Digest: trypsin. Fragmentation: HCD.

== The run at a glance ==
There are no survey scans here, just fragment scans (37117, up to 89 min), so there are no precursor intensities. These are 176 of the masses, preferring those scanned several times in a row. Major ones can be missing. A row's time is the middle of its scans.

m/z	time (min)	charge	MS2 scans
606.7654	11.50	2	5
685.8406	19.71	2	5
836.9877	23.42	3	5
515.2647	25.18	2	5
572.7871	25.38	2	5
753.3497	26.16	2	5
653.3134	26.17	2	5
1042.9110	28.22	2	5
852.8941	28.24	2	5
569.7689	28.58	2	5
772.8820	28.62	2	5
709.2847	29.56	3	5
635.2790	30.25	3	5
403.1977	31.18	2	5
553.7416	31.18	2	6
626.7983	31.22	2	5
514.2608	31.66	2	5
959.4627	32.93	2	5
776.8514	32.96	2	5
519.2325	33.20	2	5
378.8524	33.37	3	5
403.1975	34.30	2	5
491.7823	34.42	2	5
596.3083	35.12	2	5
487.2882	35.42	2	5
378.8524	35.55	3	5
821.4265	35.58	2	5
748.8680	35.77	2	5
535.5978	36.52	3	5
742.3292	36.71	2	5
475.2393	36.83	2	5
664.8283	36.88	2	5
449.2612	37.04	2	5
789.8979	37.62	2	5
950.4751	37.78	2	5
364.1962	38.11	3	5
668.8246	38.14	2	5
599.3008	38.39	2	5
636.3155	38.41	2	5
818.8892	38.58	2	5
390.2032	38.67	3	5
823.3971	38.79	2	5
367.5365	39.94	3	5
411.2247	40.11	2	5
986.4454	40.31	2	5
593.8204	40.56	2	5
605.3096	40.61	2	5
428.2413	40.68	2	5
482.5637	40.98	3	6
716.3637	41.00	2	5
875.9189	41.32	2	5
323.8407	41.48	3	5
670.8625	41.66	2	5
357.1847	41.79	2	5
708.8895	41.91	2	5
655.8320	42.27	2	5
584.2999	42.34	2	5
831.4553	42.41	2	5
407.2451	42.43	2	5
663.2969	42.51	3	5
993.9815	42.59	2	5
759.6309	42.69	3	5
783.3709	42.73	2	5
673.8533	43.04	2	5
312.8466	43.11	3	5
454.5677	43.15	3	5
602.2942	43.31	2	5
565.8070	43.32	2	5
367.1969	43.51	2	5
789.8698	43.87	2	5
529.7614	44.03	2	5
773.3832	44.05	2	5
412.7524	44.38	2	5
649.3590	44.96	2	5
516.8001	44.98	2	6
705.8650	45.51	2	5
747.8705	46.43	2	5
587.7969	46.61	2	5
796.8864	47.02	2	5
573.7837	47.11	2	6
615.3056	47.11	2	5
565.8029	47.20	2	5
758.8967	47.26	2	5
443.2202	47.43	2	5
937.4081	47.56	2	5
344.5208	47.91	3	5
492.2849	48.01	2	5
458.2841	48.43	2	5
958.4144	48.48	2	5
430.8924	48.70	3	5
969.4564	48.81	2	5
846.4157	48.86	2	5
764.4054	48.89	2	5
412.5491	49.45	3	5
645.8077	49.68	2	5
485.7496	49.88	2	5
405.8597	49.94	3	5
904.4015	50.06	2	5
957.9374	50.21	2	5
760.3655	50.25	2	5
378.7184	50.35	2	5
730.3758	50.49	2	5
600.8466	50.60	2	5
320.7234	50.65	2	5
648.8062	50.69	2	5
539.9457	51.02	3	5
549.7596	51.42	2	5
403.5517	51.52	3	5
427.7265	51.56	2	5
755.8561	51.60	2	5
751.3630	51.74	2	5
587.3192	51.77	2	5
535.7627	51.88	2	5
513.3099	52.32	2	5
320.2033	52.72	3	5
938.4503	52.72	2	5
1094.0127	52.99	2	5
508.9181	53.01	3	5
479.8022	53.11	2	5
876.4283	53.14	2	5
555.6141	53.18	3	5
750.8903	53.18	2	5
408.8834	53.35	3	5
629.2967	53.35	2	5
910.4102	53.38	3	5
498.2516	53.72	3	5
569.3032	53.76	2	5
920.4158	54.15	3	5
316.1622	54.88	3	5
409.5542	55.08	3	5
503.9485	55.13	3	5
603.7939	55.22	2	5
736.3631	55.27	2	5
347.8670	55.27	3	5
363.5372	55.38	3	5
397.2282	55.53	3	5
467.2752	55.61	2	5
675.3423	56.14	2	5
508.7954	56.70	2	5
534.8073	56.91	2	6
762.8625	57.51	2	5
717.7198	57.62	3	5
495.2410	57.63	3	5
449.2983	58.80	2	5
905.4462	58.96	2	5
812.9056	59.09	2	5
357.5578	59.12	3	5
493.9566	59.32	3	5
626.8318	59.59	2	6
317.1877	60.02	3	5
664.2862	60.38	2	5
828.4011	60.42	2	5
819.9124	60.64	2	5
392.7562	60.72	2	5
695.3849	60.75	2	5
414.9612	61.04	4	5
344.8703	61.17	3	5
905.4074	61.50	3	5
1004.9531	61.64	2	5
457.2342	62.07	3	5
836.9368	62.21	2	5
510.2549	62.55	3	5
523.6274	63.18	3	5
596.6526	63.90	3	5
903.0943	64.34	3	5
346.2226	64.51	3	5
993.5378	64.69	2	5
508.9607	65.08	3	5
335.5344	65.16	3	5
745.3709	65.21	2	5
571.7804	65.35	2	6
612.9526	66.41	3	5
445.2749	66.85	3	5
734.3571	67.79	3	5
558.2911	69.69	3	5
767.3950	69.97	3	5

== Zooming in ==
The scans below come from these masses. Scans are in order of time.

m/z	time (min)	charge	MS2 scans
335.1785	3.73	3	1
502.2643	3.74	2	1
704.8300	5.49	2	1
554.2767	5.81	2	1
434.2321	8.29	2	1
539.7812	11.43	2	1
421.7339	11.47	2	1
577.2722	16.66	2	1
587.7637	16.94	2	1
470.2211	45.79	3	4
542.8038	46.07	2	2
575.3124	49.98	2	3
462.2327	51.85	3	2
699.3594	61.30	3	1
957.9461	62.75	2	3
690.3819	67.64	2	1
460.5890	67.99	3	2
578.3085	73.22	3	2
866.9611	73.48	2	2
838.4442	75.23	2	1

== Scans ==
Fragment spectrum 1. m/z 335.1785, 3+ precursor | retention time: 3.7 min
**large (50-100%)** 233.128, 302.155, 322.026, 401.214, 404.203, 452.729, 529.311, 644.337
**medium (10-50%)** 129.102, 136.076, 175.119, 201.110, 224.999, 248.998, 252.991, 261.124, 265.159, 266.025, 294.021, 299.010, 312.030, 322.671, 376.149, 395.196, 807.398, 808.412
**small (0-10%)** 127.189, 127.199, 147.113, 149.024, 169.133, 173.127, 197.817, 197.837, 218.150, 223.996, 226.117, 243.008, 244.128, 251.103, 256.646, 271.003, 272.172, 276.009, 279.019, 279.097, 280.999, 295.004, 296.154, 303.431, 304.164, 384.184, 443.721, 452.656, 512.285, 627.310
Sequence: VPYDKPER
Conf.: secure
Runners-up: -
Labelled peaks: 175.119 (y1), 304.164 (y2), 401.214 (y3), 201.110 (y3++), 529.311 (y4), 265.159 (y4++), 644.337 (y5), 322.671 (y5++), 807.398 (y6), 404.203 (y6++), 452.729 (y7++), 302.155 (b5++), 384.184 (y3-NH3), 512.285 (y4-NH3), 256.646 (y4-NH3++), 627.310 (y5-NH3), 395.196 (y6-H2O++), 443.721 (y7-H2O++), 169.133 (a2), 233.128 (internal PY-CO), 244.128 (internal DK), 251.103 (internal YD-CO), 261.124 (internal PY), 279.097 (internal YD), 376.149 (internal PYD), 136.076 (imm Y)

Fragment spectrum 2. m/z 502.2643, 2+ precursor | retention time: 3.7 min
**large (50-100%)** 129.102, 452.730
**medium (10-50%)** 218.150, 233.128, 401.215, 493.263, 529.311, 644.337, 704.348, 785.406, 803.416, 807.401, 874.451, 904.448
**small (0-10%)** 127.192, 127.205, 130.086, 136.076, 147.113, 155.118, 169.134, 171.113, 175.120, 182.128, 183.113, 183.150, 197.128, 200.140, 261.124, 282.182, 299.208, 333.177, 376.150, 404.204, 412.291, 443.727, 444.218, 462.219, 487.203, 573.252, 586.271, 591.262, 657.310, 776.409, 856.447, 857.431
Same neutral mass as scan 1, at another charge and at about the same time. Shared peaks include scan 1's y1, y3, y4, y5, y6, y6++ and y7++.
Sequence: VPYDKPER
Conf.: secure
Runners-up: -
Labelled peaks: 175.120 (y1), 401.215 (y3), 529.311 (y4), 644.337 (y5), 807.401 (y6), 404.204 (y6++), 904.448 (y7), 452.730 (y7++), 197.128 (b2), 443.727 (y7-H2O++), 444.218 (y7-NH3++), 169.134 (a2), 493.263 (prec-H2O++), 233.128 (internal PY-CO), 261.124 (internal PY), 376.150 (internal PYD), 136.076 (imm Y)

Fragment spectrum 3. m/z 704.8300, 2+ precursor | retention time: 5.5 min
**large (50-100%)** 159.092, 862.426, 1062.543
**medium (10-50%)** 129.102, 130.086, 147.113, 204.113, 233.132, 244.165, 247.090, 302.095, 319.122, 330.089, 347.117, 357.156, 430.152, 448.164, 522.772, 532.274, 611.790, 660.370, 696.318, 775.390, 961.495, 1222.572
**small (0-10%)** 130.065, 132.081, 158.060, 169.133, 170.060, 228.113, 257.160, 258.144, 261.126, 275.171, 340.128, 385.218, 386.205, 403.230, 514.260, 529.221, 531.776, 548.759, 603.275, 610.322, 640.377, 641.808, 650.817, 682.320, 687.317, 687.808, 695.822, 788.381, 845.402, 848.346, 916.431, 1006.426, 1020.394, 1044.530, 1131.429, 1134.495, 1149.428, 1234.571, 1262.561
Sequence: WC[+57.0215]TVSDKEQQK
Conf.: secure
Runners-up: -
Labelled peaks: 147.113 (y1), 275.171 (y2), 403.230 (y3), 532.274 (y4), 660.370 (y5), 775.390 (y6), 862.426 (y7), 961.495 (y8), 1062.543 (y9), 531.776 (y9++), 1222.572 (y10), 611.790 (y10++), 347.117 (b2), 448.164 (b3), 1006.426 (b8), 1134.495 (b9), 129.102 (y1-H2O), 130.086 (y1-NH3), 257.160 (y2-H2O), 258.144 (y2-NH3), 385.218 (y3-H2O), 386.205 (y3-NH3), 514.260 (y4-H2O), 845.402 (y7-NH3), 1044.530 (y9-H2O), 522.772 (y9-H2O++), 603.275 (y10-NH3++), 430.152 (b3-H2O), 529.221 (b4-H2O), 319.122 (a2), 695.822 (prec-H2O++), 696.318 (prec-NH3++), 159.092 (imm W)

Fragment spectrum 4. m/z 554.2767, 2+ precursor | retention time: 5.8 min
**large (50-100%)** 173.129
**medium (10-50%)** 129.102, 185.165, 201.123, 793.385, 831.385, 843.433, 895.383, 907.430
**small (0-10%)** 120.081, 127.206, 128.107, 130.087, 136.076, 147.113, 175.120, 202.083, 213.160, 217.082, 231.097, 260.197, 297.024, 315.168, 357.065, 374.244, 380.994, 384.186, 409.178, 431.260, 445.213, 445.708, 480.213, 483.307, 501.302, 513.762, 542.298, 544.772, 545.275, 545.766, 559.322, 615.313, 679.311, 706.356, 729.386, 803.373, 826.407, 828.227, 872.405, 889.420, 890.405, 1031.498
Sequence: SINSM[+15.9949]QGNLK
Conf.: secure
Runners-up: -
Labelled peaks: 147.113 (y1), 260.197 (y2), 374.244 (y3), 431.260 (y4), 559.322 (y5), 706.356 (y6), 793.385 (y7), 907.430 (y8), 201.123 (b2), 315.168 (b3), 129.102 (y1-H2O), 130.087 (y1-NH3), 542.298 (y5-NH3), 729.386 (y7-CH4SO), 843.433 (y8-CH4SO), 889.420 (y8-H2O), 890.405 (y8-NH3), 445.213 (y8-H2O++), 445.708 (y8-NH3++), 384.186 (b4-H2O), 173.129 (a2), 545.275 (prec-H2O++), 545.766 (prec-NH3++), 202.083 (internal NS)

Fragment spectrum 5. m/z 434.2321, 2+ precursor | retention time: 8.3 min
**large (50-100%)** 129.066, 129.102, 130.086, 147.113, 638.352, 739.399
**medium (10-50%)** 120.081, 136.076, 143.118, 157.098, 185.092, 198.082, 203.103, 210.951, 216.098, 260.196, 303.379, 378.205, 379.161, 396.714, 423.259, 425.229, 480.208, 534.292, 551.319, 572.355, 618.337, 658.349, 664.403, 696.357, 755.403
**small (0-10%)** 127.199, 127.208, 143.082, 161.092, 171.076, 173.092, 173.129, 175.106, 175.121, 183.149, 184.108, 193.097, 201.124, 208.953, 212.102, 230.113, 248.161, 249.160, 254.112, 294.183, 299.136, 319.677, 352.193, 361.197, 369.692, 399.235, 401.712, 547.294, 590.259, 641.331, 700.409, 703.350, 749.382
Sequence: GATSQYLK
Conf.: secure
Runners-up: -
Labelled peaks: 147.113 (y1), 260.196 (y2), 423.259 (y3), 551.319 (y4), 638.352 (y5), 319.677 (y5++), 739.399 (y6), 129.066 (b2), 230.113 (b3), 129.102 (y1-H2O), 130.086 (y1-NH3), 534.292 (y4-NH3), 361.197 (y6-H2O++), 396.714 (y7-H2O++), 212.102 (b3-H2O), 299.136 (b4-H2O), 590.259 (b6-H2O), 425.229 (prec-H2O++), 173.092 (internal AT), 216.098 (internal SQ), 379.161 (internal SQY), 480.208 (internal TSQY), 136.076 (imm Y)

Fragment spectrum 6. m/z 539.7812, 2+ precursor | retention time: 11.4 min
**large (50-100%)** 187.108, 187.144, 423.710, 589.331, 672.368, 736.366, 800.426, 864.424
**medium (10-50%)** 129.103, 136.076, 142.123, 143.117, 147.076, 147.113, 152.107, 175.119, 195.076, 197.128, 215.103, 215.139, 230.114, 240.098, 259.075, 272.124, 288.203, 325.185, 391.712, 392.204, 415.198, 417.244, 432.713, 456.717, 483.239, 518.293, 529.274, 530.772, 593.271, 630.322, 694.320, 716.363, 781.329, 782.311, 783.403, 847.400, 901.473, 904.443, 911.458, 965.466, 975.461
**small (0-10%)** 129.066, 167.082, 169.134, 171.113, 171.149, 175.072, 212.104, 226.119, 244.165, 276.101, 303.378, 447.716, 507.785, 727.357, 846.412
Sequence: LTQM[+15.9949]ATELR
Conf.: secure
Runners-up: -
Labelled peaks: 175.119 (y1), 288.203 (y2), 417.244 (y3), 518.293 (y4), 589.331 (y5), 736.366 (y6), 864.424 (y7), 432.713 (y7++), 965.466 (y8), 483.239 (y8++), 215.139 (b2), 904.443 (b8), 672.368 (y6-CH4SO), 800.426 (y7-CH4SO), 846.412 (y7-H2O), 847.400 (y7-NH3), 423.710 (y7-H2O++), 901.473 (y8-CH4SO), 197.128 (b2-H2O), 325.185 (b3-H2O), 727.357 (b7-CH4SO), 187.144 (a2), 507.785 (prec-CH4SO++), 530.772 (prec-H2O++), 212.104 (internal TQ-H2O), 230.114 (internal TQ), 276.101 (internal QM[+15.9949])

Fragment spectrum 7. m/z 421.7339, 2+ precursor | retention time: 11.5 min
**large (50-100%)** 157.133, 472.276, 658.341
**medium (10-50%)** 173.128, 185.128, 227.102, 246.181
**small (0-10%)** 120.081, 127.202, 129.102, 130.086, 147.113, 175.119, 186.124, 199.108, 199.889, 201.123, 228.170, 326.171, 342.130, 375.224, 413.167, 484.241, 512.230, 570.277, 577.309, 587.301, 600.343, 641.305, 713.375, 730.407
Sequence: AIADPEVK
Conf.: secure
Runners-up: -
Labelled peaks: 147.113 (y1), 246.181 (y2), 375.224 (y3), 472.276 (y4), 587.301 (y5), 658.341 (y6), 185.128 (b2), 129.102 (y1-H2O), 130.086 (y1-NH3), 570.277 (y5-NH3), 157.133 (a2), 228.170 (a3), 199.108 (internal PE-CO), 227.102 (internal PE), 326.171 (internal PEV), 342.130 (internal DPE), 413.167 (internal ADPE)

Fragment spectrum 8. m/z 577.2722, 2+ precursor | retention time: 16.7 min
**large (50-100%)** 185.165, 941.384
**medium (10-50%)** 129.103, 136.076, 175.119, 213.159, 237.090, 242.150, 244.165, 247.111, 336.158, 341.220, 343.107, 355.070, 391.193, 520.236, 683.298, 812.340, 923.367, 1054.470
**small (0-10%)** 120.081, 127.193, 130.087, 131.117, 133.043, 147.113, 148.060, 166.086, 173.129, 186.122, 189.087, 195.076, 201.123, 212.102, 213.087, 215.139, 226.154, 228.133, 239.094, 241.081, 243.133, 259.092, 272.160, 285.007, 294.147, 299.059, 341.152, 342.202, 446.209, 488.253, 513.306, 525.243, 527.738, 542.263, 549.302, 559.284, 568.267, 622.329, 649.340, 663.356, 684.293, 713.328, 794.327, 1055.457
Sequence: VLEEYETDR
Conf.: secure
Runners-up: -
Labelled peaks: 175.119 (y1), 391.193 (y3), 520.236 (y4), 683.298 (y5), 812.340 (y6), 941.384 (y7), 1054.470 (y8), 527.738 (y8++), 213.159 (b2), 342.202 (b3), 794.327 (y6-H2O), 923.367 (y7-H2O), 185.165 (a2), 568.267 (prec-H2O++), 215.139 (internal LE-CO), 241.081 (internal EE-H2O), 243.133 (internal LE), 259.092 (internal EE), 136.076 (imm Y)

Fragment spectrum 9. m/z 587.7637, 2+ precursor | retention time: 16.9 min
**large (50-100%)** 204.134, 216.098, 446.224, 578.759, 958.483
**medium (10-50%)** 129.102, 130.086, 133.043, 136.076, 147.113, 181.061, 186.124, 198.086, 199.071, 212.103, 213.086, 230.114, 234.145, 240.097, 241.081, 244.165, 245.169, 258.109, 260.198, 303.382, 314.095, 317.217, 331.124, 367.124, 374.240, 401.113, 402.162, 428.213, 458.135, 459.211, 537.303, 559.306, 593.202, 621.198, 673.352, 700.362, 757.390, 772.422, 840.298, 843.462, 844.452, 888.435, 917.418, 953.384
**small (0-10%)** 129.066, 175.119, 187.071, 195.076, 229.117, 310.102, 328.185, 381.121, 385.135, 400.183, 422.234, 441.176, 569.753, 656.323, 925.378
Sequence: QEC[+57.0215]GYYGIGK
Conf.: secure
Runners-up: -
Labelled peaks: 147.113 (y1), 204.134 (y2), 317.217 (y3), 374.240 (y4), 537.303 (y5), 700.362 (y6), 757.390 (y7), 917.418 (y8), 459.211 (y8++), 258.109 (b2), 129.102 (y1-H2O), 130.086 (y1-NH3), 186.124 (y2-H2O), 240.097 (b2-H2O), 241.081 (b2-NH3), 401.113 (b3-NH3), 458.135 (b4-NH3), 621.198 (b5-NH3), 840.298 (b7-H2O), 953.384 (b8-H2O), 230.114 (a2), 578.759 (prec-H2O++), 381.121 (internal C[+57.0215]GY), 441.176 (internal GYYG), 133.043 (imm C(cam)), 136.076 (imm Y)

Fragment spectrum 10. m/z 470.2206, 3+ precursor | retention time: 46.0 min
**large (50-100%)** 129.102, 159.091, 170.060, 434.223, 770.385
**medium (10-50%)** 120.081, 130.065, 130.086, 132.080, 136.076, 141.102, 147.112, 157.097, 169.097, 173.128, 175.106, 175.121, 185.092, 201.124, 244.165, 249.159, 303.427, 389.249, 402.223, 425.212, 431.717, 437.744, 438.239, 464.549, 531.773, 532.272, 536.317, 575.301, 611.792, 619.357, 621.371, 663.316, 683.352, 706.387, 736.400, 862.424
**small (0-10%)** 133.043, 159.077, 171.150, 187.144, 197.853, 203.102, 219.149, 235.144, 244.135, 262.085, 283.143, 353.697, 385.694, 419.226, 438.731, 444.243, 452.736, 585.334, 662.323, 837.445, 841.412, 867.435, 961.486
Same neutral mass as scan 3, at another charge, but 41 min later. Shared peaks include scan 3's y1, y4, y7, y8, y9++ and y10++.
Sequence: WC[+57.0215]TVSDKEQQK
Conf.: secure
Runners-up: -
Labelled peaks: 147.112 (y1), 532.272 (y4), 862.424 (y7), 431.717 (y7++), 961.486 (y8), 531.773 (y9++), 611.792 (y10++), 129.102 (y1-H2O), 130.086 (y1-NH3), 464.549 (prec-NH3+++), 133.043 (imm C(cam)), 159.091 (imm W)

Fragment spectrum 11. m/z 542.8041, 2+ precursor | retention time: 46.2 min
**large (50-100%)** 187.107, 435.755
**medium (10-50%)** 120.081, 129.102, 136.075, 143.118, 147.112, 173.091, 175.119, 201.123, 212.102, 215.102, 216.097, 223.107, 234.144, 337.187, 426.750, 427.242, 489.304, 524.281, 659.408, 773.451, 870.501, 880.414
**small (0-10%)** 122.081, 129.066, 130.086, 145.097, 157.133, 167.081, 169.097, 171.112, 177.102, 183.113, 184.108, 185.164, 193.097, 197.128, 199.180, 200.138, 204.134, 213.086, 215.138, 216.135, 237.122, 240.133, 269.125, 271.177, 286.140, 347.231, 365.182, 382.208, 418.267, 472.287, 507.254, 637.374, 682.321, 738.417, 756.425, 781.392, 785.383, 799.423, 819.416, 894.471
Sequence: DVPNGLAAISK
Conf.: uncertain
Runners-up: DVPNGLAALSK (uncertain)
The I/L forms fit the peaks equally well.
Labelled peaks (best match): 147.112 (y1), 234.144 (y2), 347.231 (y3), 418.267 (y4), 489.304 (y5), 659.408 (y7), 773.451 (y8), 870.501 (y9), 435.755 (y9++), 215.102 (b2), 129.102 (y1-H2O), 130.086 (y1-NH3), 216.135 (y2-H2O), 756.425 (y8-NH3), 426.750 (y9-H2O++), 427.242 (y9-NH3++), 187.107 (a2), 143.118 (internal GL-CO), 171.112 (internal GL), 183.113 (internal IS-H2O), 184.108 (internal PN-CO), 197.128 (internal VP), 201.123 (internal IS), 212.102 (internal PN), 269.125 (internal PNG), 382.208 (internal PNGL), 524.281 (internal PNGLAA)

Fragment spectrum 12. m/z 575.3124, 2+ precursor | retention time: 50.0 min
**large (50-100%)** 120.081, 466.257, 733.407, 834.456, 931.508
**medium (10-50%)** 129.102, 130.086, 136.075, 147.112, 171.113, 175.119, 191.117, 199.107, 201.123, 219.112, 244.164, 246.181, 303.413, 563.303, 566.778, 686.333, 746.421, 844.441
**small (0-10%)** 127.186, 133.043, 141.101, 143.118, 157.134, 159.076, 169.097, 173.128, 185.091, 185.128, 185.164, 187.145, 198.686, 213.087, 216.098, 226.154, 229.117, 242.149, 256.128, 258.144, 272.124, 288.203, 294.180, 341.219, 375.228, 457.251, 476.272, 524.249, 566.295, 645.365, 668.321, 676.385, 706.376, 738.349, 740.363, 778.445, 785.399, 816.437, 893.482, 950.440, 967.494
Sequence: FAPTGLSTEVK
Conf.: secure
Runners-up: -
Labelled peaks: 147.112 (y1), 246.181 (y2), 476.272 (y4), 563.303 (y5), 676.385 (y6), 733.407 (y7), 834.456 (y8), 931.508 (y9), 466.257 (y9++), 219.112 (b2), 129.102 (y1-H2O), 130.086 (y1-NH3), 457.251 (y9-H2O++), 191.117 (a2), 141.101 (internal AP-CO), 143.118 (internal GL-CO), 159.076 (internal TG), 169.097 (internal AP), 171.113 (internal GL), 173.128 (internal LS-CO), 199.107 (internal PT), 201.123 (internal LS), 229.117 (internal EV), 256.128 (internal PTG), 258.144 (internal GLS), 120.081 (imm F)

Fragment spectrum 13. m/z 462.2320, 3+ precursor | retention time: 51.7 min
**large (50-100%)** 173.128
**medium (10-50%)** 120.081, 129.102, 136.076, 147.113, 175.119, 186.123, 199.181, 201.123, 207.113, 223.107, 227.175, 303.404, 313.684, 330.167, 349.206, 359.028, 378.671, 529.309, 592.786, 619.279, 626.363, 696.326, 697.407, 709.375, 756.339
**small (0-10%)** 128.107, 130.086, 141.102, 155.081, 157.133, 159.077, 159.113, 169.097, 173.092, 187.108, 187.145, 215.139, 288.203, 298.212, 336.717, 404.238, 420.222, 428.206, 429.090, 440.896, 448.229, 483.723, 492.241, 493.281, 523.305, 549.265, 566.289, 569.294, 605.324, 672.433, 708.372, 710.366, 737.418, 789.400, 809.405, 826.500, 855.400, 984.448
Sequence: TVSLEVHGSNADR
Conf.: secure
Runners-up: -
Labelled peaks: 175.119 (y1), 619.279 (y6), 756.339 (y7), 378.671 (y7++), 855.400 (y8), 428.206 (y8++), 984.448 (y9), 549.265 (y10++), 592.786 (y11++), 201.123 (b2), 483.723 (y9-H2O++), 173.128 (a2), 330.167 (internal SLE)

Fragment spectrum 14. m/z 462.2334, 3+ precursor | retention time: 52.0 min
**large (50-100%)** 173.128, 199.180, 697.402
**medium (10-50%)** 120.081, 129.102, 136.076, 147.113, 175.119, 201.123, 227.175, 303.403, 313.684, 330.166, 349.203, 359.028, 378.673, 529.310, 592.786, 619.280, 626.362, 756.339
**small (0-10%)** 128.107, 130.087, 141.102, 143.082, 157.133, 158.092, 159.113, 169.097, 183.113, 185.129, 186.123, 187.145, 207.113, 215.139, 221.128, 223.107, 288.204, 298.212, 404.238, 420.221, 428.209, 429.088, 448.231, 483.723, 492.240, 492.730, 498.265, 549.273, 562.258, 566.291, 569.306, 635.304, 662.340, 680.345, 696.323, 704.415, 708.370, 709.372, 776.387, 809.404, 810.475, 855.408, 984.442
The same precursor as scan 13 and at about the same time. Recurring here: that scan's y6, y7, y7++, y8, y8++, y9, y10++ and y11++.
Sequence: TVSLEVHGSNADR
Conf.: secure
Runners-up: -
Labelled peaks: 175.119 (y1), 562.258 (y5), 619.280 (y6), 756.339 (y7), 378.673 (y7++), 855.408 (y8), 428.209 (y8++), 984.442 (y9), 492.730 (y9++), 549.273 (y10++), 592.786 (y11++), 201.123 (b2), 158.092 (y1-NH3), 483.723 (y9-H2O++), 183.113 (b2-H2O), 173.128 (a2), 330.166 (internal SLE)

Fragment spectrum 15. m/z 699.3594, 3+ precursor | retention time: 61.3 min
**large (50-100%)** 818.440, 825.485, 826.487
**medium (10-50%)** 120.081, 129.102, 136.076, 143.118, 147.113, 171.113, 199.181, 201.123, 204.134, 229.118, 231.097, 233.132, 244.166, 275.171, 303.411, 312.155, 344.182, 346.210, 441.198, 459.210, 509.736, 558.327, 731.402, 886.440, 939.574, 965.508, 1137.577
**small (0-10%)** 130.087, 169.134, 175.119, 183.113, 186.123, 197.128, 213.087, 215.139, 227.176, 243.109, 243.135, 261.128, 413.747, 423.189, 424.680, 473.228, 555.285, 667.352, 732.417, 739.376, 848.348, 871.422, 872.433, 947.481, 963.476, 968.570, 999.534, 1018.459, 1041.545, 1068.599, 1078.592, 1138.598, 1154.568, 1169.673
Sequence: AVNQDKTNM[+15.9949]LFSGTNIAAGK
Conf.: probable
Runners-up: -
Labelled peaks: 147.113 (y1), 204.134 (y2), 275.171 (y3), 346.210 (y4), 731.402 (y8), 818.440 (y9), 965.508 (y10), 1078.592 (y11), 963.476 (y18++), 171.113 (b2), 871.422 (b8), 1018.459 (b9), 509.736 (b9++), 129.102 (y1-H2O), 130.087 (y1-NH3), 186.123 (y2-H2O), 739.376 (b7-H2O), 143.118 (a2), 120.081 (imm F)

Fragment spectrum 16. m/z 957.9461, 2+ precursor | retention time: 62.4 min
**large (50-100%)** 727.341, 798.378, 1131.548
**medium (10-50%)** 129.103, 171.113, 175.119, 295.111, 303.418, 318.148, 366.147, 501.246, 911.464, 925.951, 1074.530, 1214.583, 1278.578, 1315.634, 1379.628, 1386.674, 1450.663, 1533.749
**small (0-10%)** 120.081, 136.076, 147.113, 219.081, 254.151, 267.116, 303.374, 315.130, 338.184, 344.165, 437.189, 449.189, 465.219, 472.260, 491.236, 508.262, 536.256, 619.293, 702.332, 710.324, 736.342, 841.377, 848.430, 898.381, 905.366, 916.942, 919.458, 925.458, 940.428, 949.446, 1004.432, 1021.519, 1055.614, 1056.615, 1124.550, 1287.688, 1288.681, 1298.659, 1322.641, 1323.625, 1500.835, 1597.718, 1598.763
Sequence: VAM[+15.9949]FATM[+15.9949]GYIAPEYYR
Conf.: secure
Runners-up: -
Labelled peaks: 175.119 (y1), 338.184 (y2), 501.246 (y3), 727.341 (y5), 798.378 (y6), 911.464 (y7), 1074.530 (y8), 1131.548 (y9), 1278.578 (y10), 1379.628 (y11), 1450.663 (y12), 1597.718 (y13), 171.113 (b2), 318.148 (b3), 465.219 (b4), 536.256 (b5), 1004.432 (b9), 710.324 (y5-NH3), 1214.583 (y10-CH4SO), 1315.634 (y11-CH4SO), 1386.674 (y12-CH4SO), 254.151 (b3-CH4SO), 619.293 (b6-H2O), 940.428 (b9-CH4SO), 1124.550 (b11-CH4SO), 508.262 (a5), 219.081 (internal AM[+15.9949]), 267.116 (internal M[+15.9949]F-CO), 295.111 (internal M[+15.9949]F), 366.147 (internal AM[+15.9949]F), 437.189 (internal AM[+15.9949]FA), 120.081 (imm F), 136.076 (imm Y)

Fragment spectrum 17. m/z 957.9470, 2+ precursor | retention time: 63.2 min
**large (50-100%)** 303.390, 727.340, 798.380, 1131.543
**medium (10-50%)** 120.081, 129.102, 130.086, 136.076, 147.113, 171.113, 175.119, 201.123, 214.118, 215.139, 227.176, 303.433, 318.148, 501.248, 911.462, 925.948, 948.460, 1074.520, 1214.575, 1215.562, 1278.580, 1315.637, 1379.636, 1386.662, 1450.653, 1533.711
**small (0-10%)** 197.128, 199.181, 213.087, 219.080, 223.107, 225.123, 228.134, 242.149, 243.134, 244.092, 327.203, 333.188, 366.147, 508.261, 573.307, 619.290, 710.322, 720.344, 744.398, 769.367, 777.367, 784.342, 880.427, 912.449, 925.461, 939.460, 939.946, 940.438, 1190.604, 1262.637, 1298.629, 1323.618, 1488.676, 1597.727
The same precursor as scan 16. Shared peaks include that scan's y6, y7, y8, y9, y10, y11, y12 and y13.
Sequence: VAM[+15.9949]FATM[+15.9949]GYIAPEYYR
Conf.: secure
Runners-up: -
Labelled peaks: 175.119 (y1), 501.248 (y3), 727.340 (y5), 798.380 (y6), 911.462 (y7), 1074.520 (y8), 1131.543 (y9), 1278.580 (y10), 1379.636 (y11), 1450.653 (y12), 1597.727 (y13), 171.113 (b2), 318.148 (b3), 784.342 (b7), 710.322 (y5-NH3), 1315.637 (y11-CH4SO), 1386.662 (y12-CH4SO), 573.307 (b6-CH4SO), 619.290 (b6-H2O), 925.948 (prec-CH4SO++), 219.080 (internal AM[+15.9949]), 366.147 (internal AM[+15.9949]F), 120.081 (imm F), 136.076 (imm Y)

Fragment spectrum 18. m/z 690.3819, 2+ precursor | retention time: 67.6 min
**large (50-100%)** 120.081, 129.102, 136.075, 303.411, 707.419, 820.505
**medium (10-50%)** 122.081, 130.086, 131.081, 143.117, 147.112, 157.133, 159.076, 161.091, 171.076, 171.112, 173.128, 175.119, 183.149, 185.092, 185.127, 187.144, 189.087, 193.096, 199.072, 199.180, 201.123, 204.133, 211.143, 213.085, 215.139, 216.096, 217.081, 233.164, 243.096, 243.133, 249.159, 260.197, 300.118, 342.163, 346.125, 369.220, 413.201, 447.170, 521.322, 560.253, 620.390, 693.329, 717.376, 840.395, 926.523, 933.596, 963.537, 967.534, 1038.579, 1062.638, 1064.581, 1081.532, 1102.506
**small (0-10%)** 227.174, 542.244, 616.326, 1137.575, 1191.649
Sequence: TSEELLSVAFRK
Conf.: secure
Runners-up: -
Labelled peaks: 147.112 (y1), 521.322 (y4), 620.390 (y5), 707.419 (y6), 820.505 (y7), 933.596 (y8), 1062.638 (y9), 189.087 (b2), 447.170 (b4), 560.253 (b5), 129.102 (y1-H2O), 130.086 (y1-NH3), 171.076 (b2-H2O), 300.118 (b3-H2O), 542.244 (b5-H2O), 161.091 (a2), 346.125 (internal SEE), 120.081 (imm F)

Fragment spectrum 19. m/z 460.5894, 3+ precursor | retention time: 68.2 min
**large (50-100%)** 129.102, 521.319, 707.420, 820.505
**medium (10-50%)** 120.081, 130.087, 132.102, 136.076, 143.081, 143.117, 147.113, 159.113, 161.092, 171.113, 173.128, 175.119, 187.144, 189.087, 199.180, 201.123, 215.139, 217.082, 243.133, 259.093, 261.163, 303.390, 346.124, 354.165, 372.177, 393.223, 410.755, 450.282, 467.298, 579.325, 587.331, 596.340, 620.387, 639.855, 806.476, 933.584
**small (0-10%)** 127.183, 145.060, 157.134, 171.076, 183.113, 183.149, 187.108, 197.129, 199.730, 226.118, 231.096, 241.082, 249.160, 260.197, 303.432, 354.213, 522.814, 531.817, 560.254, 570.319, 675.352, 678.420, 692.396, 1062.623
The same neutral mass as scan 18, in a different charge state. The peaks in common include scan 18's b5, y1, y4, y5, y6, y7, y8 and y9.
Sequence: TSEELLSVAFRK
Conf.: secure
Runners-up: -
Labelled peaks: 147.113 (y1), 450.282 (y3), 521.319 (y4), 261.163 (y4++), 620.387 (y5), 707.420 (y6), 354.213 (y6++), 820.505 (y7), 410.755 (y7++), 933.584 (y8), 467.298 (y8++), 1062.623 (y9), 531.817 (y9++), 596.340 (y10++), 639.855 (y11++), 189.087 (b2), 560.254 (b5), 129.102 (y1-H2O), 130.087 (y1-NH3), 522.814 (y9-H2O++), 587.331 (y10-H2O++), 171.076 (b2-H2O), 161.092 (a2), 143.117 (internal VA-CO), 159.113 (internal SV-CO), 171.113 (internal VA), 173.128 (internal LS-CO), 183.113 (internal LS-H2O), 187.108 (internal SV), 201.123 (internal LS), 215.139 (internal EL-CO), 217.082 (internal SE), 231.096 (internal EE-CO), 241.082 (internal EE-H2O), 243.133 (internal EL), 259.093 (internal EE), 346.124 (internal SEE), 354.165 (internal EEL-H2O), 372.177 (internal EEL), 120.081 (imm F)

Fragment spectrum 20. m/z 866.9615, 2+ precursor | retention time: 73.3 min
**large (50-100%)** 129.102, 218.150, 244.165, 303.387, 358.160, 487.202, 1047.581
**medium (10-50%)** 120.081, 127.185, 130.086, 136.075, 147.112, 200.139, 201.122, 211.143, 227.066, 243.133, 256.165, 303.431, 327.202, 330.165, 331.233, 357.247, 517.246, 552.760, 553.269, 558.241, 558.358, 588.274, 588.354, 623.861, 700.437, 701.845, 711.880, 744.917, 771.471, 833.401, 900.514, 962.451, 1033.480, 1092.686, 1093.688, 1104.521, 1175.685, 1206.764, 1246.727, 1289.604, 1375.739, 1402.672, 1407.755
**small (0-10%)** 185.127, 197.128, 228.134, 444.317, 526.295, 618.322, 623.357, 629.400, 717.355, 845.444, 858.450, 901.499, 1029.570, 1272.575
Sequence: [+42.0106]-SDLEAKFEAAANLIAK
Conf.: secure
Runners-up: -
Labelled peaks: 147.112 (y1), 218.150 (y2), 331.233 (y3), 444.317 (y4), 558.358 (y5), 629.400 (y6), 700.437 (y7), 771.471 (y8), 900.514 (y9), 1047.581 (y10), 1175.685 (y11), 1246.727 (y12), 623.861 (y12++), 1375.739 (y13), 744.917 (y14++), 358.160 (b3), 487.202 (b4), 558.241 (b5), 833.401 (b7), 962.451 (b8), 1033.480 (b9), 517.246 (b9++), 1104.521 (b10), 552.760 (b10++), 588.274 (b11++), 1289.604 (b12), 1402.672 (b13), 701.845 (b13++), 129.102 (y1-H2O), 130.086 (y1-NH3), 200.139 (y2-H2O), 201.122 (y2-NH3), 1029.570 (y10-H2O), 227.066 (b2-H2O), 1272.575 (b12-NH3), 330.165 (a3), 858.450 (prec-NH3++), 185.127 (internal IA), 228.134 (internal NL), 243.133 (internal LE), 120.081 (imm F)
Another precursor seems to contribute: AALAGGTTM[+15.9949]IIDFVIPK (2+), giving 244.165 (y2), 256.165 (b3), 327.202 (b4), 357.247 (y3), 1407.755 (y13)

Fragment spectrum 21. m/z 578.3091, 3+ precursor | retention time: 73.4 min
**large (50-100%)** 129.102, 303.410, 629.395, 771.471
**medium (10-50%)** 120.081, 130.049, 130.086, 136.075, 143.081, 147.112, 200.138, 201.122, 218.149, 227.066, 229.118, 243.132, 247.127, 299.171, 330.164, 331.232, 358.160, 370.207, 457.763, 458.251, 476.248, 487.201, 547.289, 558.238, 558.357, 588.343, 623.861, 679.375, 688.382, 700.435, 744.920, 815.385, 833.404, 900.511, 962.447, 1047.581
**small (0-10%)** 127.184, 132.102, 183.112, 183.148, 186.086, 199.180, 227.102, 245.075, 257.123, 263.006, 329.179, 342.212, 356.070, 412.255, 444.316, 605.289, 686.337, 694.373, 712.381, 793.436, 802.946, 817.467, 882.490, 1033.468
The same neutral mass as scan 20, at another charge and at about the same time. Recurring here: scan 20's y5, y6, y7, y8, y9, y10, y12++ and y14++.
Sequence: [+42.0106]-SDLEAKFEAAANLIAK
Conf.: secure
Runners-up: -
Labelled peaks: 147.112 (y1), 218.149 (y2), 331.232 (y3), 444.316 (y4), 558.357 (y5), 629.395 (y6), 700.435 (y7), 771.471 (y8), 900.511 (y9), 1047.581 (y10), 588.343 (y11++), 623.861 (y12++), 688.382 (y13++), 744.920 (y14++), 130.049 (b1), 245.075 (b2), 358.160 (b3), 487.201 (b4), 558.238 (b5), 686.337 (b6), 833.404 (b7), 962.447 (b8), 1033.468 (b9), 129.102 (y1-H2O), 130.086 (y1-NH3), 200.138 (y2-H2O), 201.122 (y2-NH3), 342.212 (y7-NH3++), 882.490 (y9-H2O), 679.375 (y13-H2O++), 793.436 (y15-H2O++), 227.066 (b2-H2O), 815.385 (b7-H2O), 330.164 (a3), 143.081 (internal AA), 186.086 (internal AN), 229.118 (internal DL), 243.132 (internal LE), 257.123 (internal AAN), 299.171 (internal ANL), 329.179 (internal EAK), 370.207 (internal AANL), 412.255 (internal ANLI), 476.248 (internal EAKF), 120.081 (imm F)

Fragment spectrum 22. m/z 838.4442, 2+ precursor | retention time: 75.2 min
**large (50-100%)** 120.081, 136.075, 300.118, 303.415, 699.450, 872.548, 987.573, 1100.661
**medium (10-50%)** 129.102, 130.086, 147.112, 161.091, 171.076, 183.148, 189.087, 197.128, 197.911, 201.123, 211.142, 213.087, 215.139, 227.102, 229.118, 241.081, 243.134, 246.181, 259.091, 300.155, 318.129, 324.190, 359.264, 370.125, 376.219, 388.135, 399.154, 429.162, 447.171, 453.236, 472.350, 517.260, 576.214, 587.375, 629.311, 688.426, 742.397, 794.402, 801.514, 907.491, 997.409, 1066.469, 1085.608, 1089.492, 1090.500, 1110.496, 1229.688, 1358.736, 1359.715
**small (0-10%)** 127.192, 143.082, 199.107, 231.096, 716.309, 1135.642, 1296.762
Sequence: STEEELDALTDLLVK
Conf.: probable
Runners-up: -
Labelled peaks: 147.112 (y1), 246.181 (y2), 359.264 (y3), 472.350 (y4), 587.375 (y5), 688.426 (y6), 801.514 (y7), 872.548 (y8), 987.573 (y9), 1100.661 (y10), 1229.688 (y11), 1358.736 (y12), 189.087 (b2), 318.129 (b3), 447.171 (b4), 576.214 (b5), 1089.492 (b10), 129.102 (y1-H2O), 130.086 (y1-NH3), 171.076 (b2-H2O), 300.118 (b3-H2O), 429.162 (b4-H2O), 161.091 (a2), 197.128 (internal LT-H2O), 201.123 (internal LD-CO), 213.087 (internal TE-H2O), 215.139 (internal LT), 229.118 (internal LD), 231.096 (internal TE), 241.081 (internal EE-H2O), 243.134 (internal EL), 259.091 (internal EE), 300.155 (internal LDA), 370.125 (internal EEE-H2O), 388.135 (internal EEE), 1090.500 (b10 isotope)

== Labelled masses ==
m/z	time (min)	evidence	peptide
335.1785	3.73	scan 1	VPYDKPER
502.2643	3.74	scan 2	VPYDKPER
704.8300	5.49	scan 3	WC[+57.0215]TVSDKEQQK
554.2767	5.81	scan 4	SINSM[+15.9949]QGNLK
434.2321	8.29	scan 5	GATSQYLK
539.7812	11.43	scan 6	LTQM[+15.9949]ATELR
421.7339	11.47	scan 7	AIADPEVK
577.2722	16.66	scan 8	VLEEYETDR
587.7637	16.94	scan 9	QEC[+57.0215]GYYGIGK
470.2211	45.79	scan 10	WC[+57.0215]TVSDKEQQK
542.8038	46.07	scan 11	DVPNGLAAISK (I or L uncertain)
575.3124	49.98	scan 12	FAPTGLSTEVK
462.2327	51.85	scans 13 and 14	TVSLEVHGSNADR
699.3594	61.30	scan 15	AVNQDKTNM[+15.9949]LFSGTNIAAGK
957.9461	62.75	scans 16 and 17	VAM[+15.9949]FATM[+15.9949]GYIAPEYYR
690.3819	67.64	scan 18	TSEELLSVAFRK
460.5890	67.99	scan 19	TSEELLSVAFRK
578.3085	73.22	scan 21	[+42.0106]-SDLEAKFEAAANLIAK
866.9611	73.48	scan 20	[+42.0106]-SDLEAKFEAAANLIAK
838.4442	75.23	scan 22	STEEELDALTDLLVK